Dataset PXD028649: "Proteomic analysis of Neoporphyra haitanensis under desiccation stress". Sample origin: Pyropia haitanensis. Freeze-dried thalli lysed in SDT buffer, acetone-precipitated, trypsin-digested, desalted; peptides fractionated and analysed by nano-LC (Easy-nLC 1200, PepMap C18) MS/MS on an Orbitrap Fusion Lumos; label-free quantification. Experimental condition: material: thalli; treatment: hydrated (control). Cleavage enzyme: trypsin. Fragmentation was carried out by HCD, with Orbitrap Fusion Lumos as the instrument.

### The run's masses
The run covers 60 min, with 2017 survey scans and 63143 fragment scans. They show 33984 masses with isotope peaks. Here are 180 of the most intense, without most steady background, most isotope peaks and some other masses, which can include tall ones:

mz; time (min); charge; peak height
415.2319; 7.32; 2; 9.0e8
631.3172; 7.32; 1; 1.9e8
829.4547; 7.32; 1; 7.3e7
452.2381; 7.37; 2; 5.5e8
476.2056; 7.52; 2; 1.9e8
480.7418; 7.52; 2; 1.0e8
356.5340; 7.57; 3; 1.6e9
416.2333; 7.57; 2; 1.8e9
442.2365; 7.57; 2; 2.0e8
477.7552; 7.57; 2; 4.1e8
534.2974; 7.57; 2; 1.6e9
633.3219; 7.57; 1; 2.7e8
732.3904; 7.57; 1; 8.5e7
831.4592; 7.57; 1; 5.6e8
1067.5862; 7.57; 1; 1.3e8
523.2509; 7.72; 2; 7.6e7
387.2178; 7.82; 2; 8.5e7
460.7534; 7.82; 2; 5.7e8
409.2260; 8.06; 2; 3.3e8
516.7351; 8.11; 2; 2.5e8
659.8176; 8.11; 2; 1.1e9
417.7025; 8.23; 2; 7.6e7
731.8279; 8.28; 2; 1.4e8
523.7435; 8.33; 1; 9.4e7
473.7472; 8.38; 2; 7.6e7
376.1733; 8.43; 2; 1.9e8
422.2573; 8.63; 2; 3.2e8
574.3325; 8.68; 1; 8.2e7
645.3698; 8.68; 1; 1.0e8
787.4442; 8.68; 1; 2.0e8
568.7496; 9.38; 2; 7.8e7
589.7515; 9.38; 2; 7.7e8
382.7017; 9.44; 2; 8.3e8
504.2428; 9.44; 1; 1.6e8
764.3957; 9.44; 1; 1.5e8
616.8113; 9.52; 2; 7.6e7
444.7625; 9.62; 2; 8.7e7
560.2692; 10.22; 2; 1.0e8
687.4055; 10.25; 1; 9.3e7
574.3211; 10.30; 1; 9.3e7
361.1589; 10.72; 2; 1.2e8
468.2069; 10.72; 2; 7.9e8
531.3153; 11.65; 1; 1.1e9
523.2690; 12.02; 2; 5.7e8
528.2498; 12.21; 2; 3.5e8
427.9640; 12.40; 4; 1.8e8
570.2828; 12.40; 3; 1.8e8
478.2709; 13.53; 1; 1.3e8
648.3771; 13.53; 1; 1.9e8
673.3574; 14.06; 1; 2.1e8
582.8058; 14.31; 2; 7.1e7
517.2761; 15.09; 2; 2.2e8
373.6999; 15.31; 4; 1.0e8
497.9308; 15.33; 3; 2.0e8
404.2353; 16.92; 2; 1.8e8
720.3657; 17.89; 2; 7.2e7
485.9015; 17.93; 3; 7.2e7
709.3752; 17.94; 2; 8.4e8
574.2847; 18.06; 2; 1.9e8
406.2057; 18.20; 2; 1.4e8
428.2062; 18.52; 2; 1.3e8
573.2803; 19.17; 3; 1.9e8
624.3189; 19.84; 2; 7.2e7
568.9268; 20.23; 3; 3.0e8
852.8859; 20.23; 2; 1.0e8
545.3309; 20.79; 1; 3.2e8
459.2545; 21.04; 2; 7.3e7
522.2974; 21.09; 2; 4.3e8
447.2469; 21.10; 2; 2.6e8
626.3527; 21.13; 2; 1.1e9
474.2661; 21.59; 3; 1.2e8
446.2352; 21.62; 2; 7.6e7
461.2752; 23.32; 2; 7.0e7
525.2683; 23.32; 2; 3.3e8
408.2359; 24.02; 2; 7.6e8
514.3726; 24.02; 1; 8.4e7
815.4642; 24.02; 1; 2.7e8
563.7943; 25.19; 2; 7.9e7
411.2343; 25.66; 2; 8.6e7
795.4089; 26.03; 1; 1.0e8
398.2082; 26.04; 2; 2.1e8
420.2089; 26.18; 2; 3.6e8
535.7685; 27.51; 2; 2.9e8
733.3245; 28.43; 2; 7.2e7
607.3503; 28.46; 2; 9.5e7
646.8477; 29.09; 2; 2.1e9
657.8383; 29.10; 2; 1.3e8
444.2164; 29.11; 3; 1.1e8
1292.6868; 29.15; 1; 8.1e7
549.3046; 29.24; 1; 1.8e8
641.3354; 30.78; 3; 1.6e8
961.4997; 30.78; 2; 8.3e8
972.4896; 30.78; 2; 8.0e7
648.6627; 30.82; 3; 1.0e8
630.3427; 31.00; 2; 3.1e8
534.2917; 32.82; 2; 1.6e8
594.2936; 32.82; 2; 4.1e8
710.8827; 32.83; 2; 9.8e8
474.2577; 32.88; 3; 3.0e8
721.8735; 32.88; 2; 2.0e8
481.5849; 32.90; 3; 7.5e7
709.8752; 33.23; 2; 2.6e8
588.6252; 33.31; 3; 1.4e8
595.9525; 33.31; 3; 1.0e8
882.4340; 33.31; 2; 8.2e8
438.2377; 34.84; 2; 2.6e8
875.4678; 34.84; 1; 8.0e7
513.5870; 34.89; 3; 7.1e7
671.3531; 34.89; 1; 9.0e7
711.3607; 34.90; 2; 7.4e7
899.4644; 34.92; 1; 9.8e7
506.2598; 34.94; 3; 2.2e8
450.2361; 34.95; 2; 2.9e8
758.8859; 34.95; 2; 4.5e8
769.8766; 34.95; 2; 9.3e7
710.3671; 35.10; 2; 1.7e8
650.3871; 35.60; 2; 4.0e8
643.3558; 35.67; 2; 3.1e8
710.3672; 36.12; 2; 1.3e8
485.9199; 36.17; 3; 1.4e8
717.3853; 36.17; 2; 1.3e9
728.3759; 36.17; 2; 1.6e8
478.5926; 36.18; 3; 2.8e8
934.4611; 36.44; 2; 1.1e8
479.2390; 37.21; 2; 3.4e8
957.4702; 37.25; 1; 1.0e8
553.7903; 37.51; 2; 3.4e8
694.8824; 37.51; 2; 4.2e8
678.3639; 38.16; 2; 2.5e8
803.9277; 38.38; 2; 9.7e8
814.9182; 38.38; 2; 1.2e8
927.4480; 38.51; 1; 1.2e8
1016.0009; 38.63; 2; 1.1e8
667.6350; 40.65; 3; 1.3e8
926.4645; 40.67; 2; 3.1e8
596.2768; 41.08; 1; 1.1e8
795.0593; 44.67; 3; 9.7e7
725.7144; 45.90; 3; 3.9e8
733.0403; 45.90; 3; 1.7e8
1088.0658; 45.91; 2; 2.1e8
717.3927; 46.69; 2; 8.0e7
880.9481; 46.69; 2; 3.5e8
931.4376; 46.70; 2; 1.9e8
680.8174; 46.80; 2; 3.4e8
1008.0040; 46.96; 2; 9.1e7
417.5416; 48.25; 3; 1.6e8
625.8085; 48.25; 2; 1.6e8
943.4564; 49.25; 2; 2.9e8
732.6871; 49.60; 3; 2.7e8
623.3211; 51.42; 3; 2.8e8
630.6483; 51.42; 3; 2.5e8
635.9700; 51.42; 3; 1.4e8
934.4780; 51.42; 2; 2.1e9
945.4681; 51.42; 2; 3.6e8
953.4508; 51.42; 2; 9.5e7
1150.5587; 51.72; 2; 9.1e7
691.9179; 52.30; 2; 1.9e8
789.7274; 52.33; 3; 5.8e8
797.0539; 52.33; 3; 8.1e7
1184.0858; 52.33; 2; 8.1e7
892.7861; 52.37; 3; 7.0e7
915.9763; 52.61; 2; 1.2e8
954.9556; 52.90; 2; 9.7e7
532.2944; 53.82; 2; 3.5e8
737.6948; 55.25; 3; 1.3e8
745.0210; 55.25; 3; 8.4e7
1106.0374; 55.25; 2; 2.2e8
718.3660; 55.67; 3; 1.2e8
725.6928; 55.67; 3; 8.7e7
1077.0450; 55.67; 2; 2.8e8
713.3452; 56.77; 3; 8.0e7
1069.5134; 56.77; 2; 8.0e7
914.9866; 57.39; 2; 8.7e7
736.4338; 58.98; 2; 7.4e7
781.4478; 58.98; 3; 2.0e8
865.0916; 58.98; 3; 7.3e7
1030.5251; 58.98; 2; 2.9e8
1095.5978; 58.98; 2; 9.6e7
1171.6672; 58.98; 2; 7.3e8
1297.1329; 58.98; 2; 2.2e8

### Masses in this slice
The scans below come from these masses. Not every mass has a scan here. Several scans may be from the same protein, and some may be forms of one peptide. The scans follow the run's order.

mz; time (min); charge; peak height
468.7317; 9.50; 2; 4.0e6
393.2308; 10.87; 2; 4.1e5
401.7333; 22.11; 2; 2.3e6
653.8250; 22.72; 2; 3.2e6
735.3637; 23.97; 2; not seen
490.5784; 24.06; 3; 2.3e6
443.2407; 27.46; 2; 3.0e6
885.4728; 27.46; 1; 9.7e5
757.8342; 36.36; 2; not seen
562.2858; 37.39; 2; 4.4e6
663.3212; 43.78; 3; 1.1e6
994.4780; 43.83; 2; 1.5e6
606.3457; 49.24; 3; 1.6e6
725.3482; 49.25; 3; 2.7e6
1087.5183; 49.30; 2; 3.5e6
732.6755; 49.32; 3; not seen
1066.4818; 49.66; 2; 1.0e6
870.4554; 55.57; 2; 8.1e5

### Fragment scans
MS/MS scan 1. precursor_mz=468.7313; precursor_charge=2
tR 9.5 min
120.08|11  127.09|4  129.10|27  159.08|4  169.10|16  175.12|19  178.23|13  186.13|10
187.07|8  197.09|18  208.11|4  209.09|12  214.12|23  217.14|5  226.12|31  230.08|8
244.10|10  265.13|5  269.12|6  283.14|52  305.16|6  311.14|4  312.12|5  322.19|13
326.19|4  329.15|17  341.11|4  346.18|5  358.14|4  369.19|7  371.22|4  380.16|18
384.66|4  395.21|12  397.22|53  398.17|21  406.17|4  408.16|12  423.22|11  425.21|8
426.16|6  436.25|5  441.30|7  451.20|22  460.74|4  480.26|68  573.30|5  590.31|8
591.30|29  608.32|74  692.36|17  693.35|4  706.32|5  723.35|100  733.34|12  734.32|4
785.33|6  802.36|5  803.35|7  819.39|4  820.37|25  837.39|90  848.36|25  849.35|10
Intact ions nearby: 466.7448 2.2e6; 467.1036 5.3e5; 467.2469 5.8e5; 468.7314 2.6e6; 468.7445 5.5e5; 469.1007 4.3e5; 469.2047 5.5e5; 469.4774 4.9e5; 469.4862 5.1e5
Labelled peaks:
175.12  y1
322.19  y2
480.26  y4
608.32  y5
723.35  y6
837.39  y7
214.12  b2
329.15  b3
305.16  y2-17
590.31  y5-18
706.32  y6-17
819.39  y7-18
820.37  y7-17
197.09  b2-17
311.14  b3-18
312.12  b3-17
186.13  a2
159.08  internal GT
230.08  internal ND
244.10  internal DQ
120.08  imm(F)
Match: VNDQGTFR (confident, 99%)
Source protein: Uncharacterized protein (I4F81_011248, A0ACC3CF90, Pyropia yezoensis)

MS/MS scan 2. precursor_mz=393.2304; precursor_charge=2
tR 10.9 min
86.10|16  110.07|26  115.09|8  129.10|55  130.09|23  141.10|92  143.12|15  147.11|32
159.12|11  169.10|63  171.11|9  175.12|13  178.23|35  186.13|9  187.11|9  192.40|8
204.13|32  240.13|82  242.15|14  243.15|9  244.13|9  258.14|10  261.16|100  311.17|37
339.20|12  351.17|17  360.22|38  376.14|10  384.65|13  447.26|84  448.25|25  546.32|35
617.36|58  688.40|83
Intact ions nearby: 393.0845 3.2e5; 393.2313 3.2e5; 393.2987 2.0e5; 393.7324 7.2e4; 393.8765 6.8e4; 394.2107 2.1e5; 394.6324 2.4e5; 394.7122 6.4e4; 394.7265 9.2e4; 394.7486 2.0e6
Labelled peaks:
147.11  y1
204.13  y2
261.16  y3
360.22  y4
447.26  y5
546.32  y6
617.36  y7
688.40  y8
169.10  b2
240.13  b3
339.20  b4
129.10  y1-18
130.09  y1-17
186.13  y2-18
187.11  y2-17
243.15  y3-18
244.13  y3-17
141.10  a2
143.12  internal AV-28
171.11  internal AV
242.15  internal AAV
258.14  internal AVS
Match: PAAVSVGGK (confident, 99%)
Source protein: Uncharacterized protein (I4F81_011248, A0ACC3CF90, Pyropia yezoensis)

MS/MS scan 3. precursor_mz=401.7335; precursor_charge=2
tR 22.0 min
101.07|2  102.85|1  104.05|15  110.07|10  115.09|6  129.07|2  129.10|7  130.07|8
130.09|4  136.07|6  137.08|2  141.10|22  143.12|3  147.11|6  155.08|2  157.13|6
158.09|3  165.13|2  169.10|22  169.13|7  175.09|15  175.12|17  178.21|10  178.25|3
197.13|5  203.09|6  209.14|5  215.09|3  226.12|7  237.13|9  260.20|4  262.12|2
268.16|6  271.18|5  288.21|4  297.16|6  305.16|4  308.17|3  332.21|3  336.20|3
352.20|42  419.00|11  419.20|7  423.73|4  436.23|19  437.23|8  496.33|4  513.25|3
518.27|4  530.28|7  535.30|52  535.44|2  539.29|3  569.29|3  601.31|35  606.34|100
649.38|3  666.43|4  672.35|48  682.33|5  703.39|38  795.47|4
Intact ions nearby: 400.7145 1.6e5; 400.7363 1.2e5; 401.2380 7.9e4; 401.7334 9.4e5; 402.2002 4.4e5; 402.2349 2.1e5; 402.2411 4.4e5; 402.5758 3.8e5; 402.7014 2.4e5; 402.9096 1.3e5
Labelled peaks:
175.12  y1
436.23  y3
535.30  y4
606.34  y5
703.39  y6
352.20  y6^2
197.13  b2
268.16  b3
158.09  y1-17
305.16  y2-17
419.20  y3-17
518.27  y4-17
169.13  a2
141.10  internal PA-28
169.10  internal PA
262.12  internal NF
Match: VPAVNFR (confident, 99%)
Source protein: Uncharacterized protein (I4F81_011248, A0ACC3CF90, Pyropia yezoensis)

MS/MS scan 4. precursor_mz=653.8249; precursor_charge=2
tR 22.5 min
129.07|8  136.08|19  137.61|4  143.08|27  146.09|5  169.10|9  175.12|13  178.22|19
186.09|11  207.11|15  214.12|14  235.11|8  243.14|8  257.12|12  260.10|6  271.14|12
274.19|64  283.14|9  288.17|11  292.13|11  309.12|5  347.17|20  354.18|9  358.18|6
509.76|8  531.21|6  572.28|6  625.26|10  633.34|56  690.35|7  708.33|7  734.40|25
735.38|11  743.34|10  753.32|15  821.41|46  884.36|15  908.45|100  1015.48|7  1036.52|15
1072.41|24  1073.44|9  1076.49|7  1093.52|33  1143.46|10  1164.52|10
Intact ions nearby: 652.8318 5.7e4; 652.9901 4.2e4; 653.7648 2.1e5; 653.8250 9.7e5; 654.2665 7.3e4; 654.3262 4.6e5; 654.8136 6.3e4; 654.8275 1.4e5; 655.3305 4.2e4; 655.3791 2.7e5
Labelled peaks: -
Match: no confident match

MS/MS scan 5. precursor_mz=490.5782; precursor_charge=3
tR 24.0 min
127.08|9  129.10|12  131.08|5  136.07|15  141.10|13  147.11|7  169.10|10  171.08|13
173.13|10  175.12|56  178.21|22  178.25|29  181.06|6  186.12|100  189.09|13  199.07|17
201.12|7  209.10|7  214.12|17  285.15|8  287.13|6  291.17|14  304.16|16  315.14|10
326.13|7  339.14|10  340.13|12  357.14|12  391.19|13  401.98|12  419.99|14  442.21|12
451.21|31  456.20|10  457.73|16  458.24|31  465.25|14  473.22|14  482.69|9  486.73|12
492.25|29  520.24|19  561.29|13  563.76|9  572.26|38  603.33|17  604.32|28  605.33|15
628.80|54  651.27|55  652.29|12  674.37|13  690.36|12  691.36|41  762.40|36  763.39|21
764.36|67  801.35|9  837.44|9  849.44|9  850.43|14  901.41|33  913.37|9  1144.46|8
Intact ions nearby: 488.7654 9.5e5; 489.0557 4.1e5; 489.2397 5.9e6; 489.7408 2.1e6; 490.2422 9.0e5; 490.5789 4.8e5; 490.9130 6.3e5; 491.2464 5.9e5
Labelled peaks:
175.12  y1
304.16  y2
391.19  y3
520.24  y4
651.27  y5
764.36  y6
901.41  y7
451.21  y7^2
486.73  y8^2
572.26  y10^2
628.80  y11^2
214.12  b2
287.13  y2-17
442.21  y7-18^2
186.12  a2
209.10  internal AH
285.15  internal LGN
Match: NVLGNAHLMESER (confident, 99%)
Source protein: Uncharacterized protein (I4F81_011248, A0ACC3CF90, Pyropia yezoensis)

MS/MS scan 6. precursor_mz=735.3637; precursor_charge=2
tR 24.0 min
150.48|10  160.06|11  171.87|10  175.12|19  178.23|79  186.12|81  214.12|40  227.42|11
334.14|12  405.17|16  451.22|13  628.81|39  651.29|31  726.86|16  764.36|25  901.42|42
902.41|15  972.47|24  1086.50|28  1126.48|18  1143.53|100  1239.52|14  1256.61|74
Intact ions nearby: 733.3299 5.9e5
The same neutral mass as scan 5, at another charge and at about the same time. Shared peaks include that scan's b2, y1, y6, y7, y7^2 and y11^2.
Labelled peaks:
175.12  y1
764.36  y6
901.42  y7
451.22  y7^2
972.47  y8
1086.50  y9
1143.53  y10
1256.61  y11
628.81  y11^2
214.12  b2
186.12  a2
726.86  parent-17^2
Match: NVLGNAHLMESER (confident, 99%)
Source protein: Uncharacterized protein (I4F81_011248, A0ACC3CF90, Pyropia yezoensis)

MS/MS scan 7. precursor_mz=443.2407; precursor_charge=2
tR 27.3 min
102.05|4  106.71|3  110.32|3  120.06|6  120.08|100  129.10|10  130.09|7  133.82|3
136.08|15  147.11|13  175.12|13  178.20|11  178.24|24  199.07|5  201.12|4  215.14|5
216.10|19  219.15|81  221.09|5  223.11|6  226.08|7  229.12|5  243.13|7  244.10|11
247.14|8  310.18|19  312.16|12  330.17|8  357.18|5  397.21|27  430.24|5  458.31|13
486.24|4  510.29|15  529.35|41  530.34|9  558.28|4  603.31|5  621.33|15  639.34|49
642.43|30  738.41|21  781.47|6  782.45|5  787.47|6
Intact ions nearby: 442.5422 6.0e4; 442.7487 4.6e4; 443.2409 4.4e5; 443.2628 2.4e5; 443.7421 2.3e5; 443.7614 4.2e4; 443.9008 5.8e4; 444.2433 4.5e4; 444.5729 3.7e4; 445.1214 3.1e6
Labelled peaks:
147.11  y1
310.18  y2
397.21  y3
510.29  y4
639.34  y5
738.41  y6
247.14  b2
129.10  y1-18
130.09  y1-17
621.33  y5-18
219.15  a2
215.14  internal EL-28
229.12  internal VE
243.13  internal EL
312.16  internal ELS-18
330.17  internal ELS
102.05  imm(E)
120.08  imm(F)
136.08  imm(Y)
Match: FVELSYK (confident, 99%)
Source protein: Uncharacterized protein (I4F81_011248, A0ACC3CF90, Pyropia yezoensis)

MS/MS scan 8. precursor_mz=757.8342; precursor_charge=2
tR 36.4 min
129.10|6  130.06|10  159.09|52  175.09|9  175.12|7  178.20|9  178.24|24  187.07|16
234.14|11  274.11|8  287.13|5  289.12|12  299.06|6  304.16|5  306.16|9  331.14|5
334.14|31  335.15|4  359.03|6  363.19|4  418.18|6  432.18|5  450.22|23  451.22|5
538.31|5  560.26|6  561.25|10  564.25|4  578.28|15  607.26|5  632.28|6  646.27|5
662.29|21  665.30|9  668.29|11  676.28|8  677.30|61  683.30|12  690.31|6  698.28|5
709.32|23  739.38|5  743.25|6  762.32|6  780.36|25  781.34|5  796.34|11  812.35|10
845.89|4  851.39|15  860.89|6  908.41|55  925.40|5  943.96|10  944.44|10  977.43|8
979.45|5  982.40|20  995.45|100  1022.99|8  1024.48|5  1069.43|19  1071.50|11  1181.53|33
Labelled peaks:
709.32  y6
780.36  y7
851.39  y8
908.41  y9
995.45  y10
1181.53  y11
187.07  b2
334.14  b3
607.26  b5
129.10  y1-18
977.43  y10-18
287.13  internal SGAA
331.14  internal WSG
418.18  internal AAM[+15.9949]Q
159.09  imm(W)
Match: DAFWSGAAM[+15.9949]QSE[+14.0157]GK (probable, 85%); else something unlisted (unlikely, 15%)
Source protein: Uncharacterized protein (I4F81_011248, A0ACC3CF90, Pyropia yezoensis)

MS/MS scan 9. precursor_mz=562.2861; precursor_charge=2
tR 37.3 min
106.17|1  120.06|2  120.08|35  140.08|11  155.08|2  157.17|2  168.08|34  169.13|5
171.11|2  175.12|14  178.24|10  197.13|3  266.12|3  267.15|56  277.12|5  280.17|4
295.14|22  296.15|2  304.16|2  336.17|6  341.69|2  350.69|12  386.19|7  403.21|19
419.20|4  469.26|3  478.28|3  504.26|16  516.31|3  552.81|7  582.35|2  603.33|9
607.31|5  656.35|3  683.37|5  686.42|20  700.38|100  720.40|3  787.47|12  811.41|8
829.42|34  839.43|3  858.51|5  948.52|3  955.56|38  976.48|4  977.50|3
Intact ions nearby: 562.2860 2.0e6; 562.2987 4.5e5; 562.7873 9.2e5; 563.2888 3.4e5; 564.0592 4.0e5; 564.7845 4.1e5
Labelled peaks:
175.12  y1
403.21  y3
504.26  y4
603.33  y5
700.38  y6
350.69  y6^2
829.42  y7
295.14  b2
386.19  y3-17
341.69  y6-18^2
811.41  y7-18
267.15  a2
169.13  internal PV-28
197.13  internal PV
120.08  imm(F)
Match: FFEPVTPMR (confident, 99%)
Source protein: Uncharacterized protein (I4F81_011248, A0ACC3CF90, Pyropia yezoensis)

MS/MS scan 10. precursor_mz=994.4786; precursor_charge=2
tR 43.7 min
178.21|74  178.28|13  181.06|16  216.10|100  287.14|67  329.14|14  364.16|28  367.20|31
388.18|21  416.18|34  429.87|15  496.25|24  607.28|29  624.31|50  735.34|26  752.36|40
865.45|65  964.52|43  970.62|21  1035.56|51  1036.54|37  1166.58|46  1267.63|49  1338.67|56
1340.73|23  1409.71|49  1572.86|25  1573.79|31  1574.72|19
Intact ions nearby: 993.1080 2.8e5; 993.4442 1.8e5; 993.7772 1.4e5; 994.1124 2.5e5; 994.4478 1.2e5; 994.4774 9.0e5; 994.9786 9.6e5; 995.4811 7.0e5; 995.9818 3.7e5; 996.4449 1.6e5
Labelled peaks:
367.20  y3
496.25  y4
624.31  y5
752.36  y6
865.45  y7
964.52  y8
1035.56  y9
1166.58  y10
1267.63  y11
1338.67  y12
1409.71  y13
216.10  b2
287.14  b3
416.18  b4
735.34  y6-17
388.18  a4
329.14  internal QAE
Match: SQAEYAATMAVLQQEGYK (confident, 99%)
Source protein: Uncharacterized protein (I4F81_011248, A0ACC3CF90, Pyropia yezoensis)

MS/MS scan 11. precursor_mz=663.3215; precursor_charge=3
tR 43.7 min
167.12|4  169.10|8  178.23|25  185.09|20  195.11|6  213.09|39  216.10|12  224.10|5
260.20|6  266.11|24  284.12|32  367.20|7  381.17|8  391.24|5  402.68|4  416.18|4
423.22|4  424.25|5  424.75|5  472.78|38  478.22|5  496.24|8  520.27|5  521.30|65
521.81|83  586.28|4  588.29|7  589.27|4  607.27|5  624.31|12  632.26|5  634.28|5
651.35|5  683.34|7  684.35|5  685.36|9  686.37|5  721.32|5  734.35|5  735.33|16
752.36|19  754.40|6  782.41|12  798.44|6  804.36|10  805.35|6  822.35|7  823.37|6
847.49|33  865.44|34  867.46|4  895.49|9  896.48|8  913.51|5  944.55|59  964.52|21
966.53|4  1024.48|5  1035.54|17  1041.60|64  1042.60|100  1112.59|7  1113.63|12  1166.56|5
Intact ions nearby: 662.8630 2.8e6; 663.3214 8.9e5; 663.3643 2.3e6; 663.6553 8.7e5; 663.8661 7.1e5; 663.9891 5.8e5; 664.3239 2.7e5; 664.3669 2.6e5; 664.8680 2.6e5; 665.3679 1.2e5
Same neutral mass as scan 10, at another charge and at about the same time. The peaks in common include scan 10's b4, y3, y4, y5, y6, y7, y8 and y9.
Labelled peaks:
367.20  y3
496.24  y4
624.31  y5
752.36  y6
865.44  y7
964.52  y8
1035.54  y9
216.10  b2
416.18  b4
721.32  b7
822.35  b8
607.27  y5-17
734.35  y6-18
735.33  y6-17
632.26  b6-18
804.36  b8-18
805.35  b8-17
Match: SQAEYAATMAVLQQEGYK (confident, 99%)
Source protein: Uncharacterized protein (I4F81_011248, A0ACC3CF90, Pyropia yezoensis)

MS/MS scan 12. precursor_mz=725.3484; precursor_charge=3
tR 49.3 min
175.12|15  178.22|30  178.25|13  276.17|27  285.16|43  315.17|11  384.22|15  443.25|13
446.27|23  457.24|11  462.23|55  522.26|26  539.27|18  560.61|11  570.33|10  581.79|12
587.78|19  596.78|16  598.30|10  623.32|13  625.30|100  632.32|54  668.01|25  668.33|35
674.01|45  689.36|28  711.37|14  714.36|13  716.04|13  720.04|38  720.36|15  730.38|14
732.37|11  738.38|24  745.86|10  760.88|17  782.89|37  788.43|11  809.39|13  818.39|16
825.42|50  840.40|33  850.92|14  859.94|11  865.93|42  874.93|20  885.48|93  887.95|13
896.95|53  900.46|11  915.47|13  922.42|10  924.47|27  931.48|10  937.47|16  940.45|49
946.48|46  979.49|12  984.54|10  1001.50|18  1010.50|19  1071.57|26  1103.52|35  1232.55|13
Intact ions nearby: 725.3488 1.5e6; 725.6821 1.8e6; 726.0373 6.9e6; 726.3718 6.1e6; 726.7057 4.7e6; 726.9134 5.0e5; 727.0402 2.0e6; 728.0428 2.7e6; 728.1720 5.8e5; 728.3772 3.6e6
Labelled peaks:
175.12  y1
276.17  y2
462.23  y4
625.30  y5
738.38  y6
825.42  y7
940.45  y8
1103.52  y9
1232.55  y10
457.24  b5
570.33  b6
922.42  y8-18
924.47  b10-18
315.17  internal INS
Match: AAINSLVDSAEYDSLYGETR (confident, 99%)
Source protein: Uncharacterized protein (I4F81_011248, A0ACC3CF90, Pyropia yezoensis)

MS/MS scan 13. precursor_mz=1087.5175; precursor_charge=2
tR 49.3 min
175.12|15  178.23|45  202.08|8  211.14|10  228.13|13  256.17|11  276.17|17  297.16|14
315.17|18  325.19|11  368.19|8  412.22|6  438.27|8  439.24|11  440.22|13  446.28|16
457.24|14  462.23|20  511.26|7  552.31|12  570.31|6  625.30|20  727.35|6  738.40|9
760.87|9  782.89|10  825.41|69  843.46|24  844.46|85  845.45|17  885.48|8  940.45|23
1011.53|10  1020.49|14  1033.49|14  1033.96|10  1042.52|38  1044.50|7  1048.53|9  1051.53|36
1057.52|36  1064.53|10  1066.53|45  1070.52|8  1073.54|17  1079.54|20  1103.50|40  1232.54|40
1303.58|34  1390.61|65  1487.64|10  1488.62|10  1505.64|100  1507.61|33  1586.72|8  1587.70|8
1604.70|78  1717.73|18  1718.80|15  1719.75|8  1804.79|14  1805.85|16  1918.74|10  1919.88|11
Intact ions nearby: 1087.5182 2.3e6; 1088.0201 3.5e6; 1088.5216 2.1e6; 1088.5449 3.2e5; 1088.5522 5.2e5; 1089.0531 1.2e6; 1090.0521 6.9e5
Same neutral mass as scan 12, in a different charge state and at about the same time. Shared peaks include that scan's y1, y2, y4, y5, y7, y8, y9 and y10.
Labelled peaks:
175.12  y1
276.17  y2
462.23  y4
625.30  y5
825.41  y7
940.45  y8
1103.50  y9
1232.54  y10
1303.58  y11
1390.61  y12
1505.64  y13
1604.70  y14
1804.79  y16
256.17  b3
457.24  b5
570.31  b6
1487.64  y13-18
1488.62  y13-17
1586.72  y14-18
1587.70  y14-17
439.24  b5-18
552.31  b6-18
202.08  internal NS
228.13  internal IN
Match: AAINSLVDSAEYDSLYGETR (confident, 99%)
Source protein: Uncharacterized protein (I4F81_011248, A0ACC3CF90, Pyropia yezoensis)

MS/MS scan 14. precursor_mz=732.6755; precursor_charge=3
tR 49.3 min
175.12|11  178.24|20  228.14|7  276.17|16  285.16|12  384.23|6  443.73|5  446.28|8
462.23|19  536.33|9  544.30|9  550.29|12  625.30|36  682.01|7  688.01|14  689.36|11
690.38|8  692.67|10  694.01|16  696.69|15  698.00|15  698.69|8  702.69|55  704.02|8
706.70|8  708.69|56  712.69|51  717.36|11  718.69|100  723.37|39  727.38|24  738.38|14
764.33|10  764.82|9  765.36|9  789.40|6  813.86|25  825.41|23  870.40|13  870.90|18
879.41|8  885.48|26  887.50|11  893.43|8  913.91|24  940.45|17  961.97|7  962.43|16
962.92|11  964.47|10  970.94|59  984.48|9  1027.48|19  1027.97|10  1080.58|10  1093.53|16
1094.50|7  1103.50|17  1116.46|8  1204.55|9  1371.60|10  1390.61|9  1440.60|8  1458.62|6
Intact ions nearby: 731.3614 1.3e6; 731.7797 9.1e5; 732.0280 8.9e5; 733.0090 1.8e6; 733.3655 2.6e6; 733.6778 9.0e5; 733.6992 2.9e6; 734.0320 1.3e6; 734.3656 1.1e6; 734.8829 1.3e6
Compared with scan 12, this peptide measures about 21.98 Da heavier. The peaks in common include scan 12's y1, y2, y4, y5, y6, y7, y8 and y9.
Labelled peaks:
175.12  y1
276.17  y2
462.23  y4
625.30  y5
738.38  y6
825.41  y7
940.45  y8
1103.50  y9
1390.61  y12
813.86  y14^2
870.40  y15^2
913.91  y16^2
970.94  y17^2
1027.48  y18^2
893.43  b9
964.47  b10
1093.53  b11
1371.60  b13
1458.62  b14
870.90  y15^2 13C
Match: AAINSLVDSAEYDSLYGETR plus a sodium ion in place of a proton (+21.982 Da), site not determined (probable, 90%)
Source protein: Uncharacterized protein (I4F81_011248, A0ACC3CF90, Pyropia yezoensis)

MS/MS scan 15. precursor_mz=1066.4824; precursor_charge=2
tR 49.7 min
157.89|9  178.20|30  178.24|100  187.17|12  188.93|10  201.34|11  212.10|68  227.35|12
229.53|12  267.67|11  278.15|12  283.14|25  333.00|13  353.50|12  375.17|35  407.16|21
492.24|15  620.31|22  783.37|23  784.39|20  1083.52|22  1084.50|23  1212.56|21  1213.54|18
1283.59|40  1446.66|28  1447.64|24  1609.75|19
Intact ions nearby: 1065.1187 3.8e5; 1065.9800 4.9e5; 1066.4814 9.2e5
Labelled peaks:
783.37  y6
1083.52  y9
1212.56  y10
1283.59  y11
1446.66  y12
1609.75  y13
283.14  a2
Match: YFPNYYAESNVFQDVM[+15.9949]K selected as M+1 (probable, 90%)
Source protein: Uncharacterized protein (I4F81_011248, A0ACC3CF90, Pyropia yezoensis)

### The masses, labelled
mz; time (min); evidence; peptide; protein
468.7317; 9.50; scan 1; VNDQGTFR; Uncharacterized protein (A0ACC3CF90)
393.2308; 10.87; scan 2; PAAVSVGGK; Uncharacterized protein (A0ACC3CF90)
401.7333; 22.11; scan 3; VPAVNFR; Uncharacterized protein (A0ACC3CF90)
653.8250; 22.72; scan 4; no label; -
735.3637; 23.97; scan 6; NVLGNAHLMESER; Uncharacterized protein (A0ACC3CF90)
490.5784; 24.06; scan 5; NVLGNAHLMESER; Uncharacterized protein (A0ACC3CF90)
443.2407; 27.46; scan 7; FVELSYK; Uncharacterized protein (A0ACC3CF90)
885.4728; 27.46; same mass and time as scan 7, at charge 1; FVELSYK; Uncharacterized protein (A0ACC3CF90)
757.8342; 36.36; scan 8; DAFWSGAAM[+15.9949]QSE[+14.0157]GK; Uncharacterized protein (A0ACC3CF90)
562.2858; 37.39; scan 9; FFEPVTPMR; Uncharacterized protein (A0ACC3CF90)
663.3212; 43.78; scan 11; SQAEYAATMAVLQQEGYK; Uncharacterized protein (A0ACC3CF90)
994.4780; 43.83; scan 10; SQAEYAATMAVLQQEGYK; Uncharacterized protein (A0ACC3CF90)
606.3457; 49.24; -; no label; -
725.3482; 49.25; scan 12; AAINSLVDSAEYDSLYGETR; Uncharacterized protein (A0ACC3CF90)
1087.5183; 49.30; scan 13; AAINSLVDSAEYDSLYGETR; Uncharacterized protein (A0ACC3CF90)
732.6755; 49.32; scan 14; AAINSLVDSAEYDSLYGETR, carrying a sodium ion in place of a proton (+21.982 Da) at an undetermined site; Uncharacterized protein (A0ACC3CF90)
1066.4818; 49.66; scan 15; YFPNYYAESNVFQDVM[+15.9949]K selected as M+1; Uncharacterized protein (A0ACC3CF90)
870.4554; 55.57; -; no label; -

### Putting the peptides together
- Scans 1, 2, 3, 5, 6, 7, 8, 9, 10, 11, 12, 13, 14 and 15: 10 peptides of Uncharacterized protein (I4F81_011248, A0ACC3CF90, Pyropia yezoensis). These scans cover residues 91-99, 157-164, 195-207, 240-255, 264-308, 381-394 and 403-419 of its 492 residues.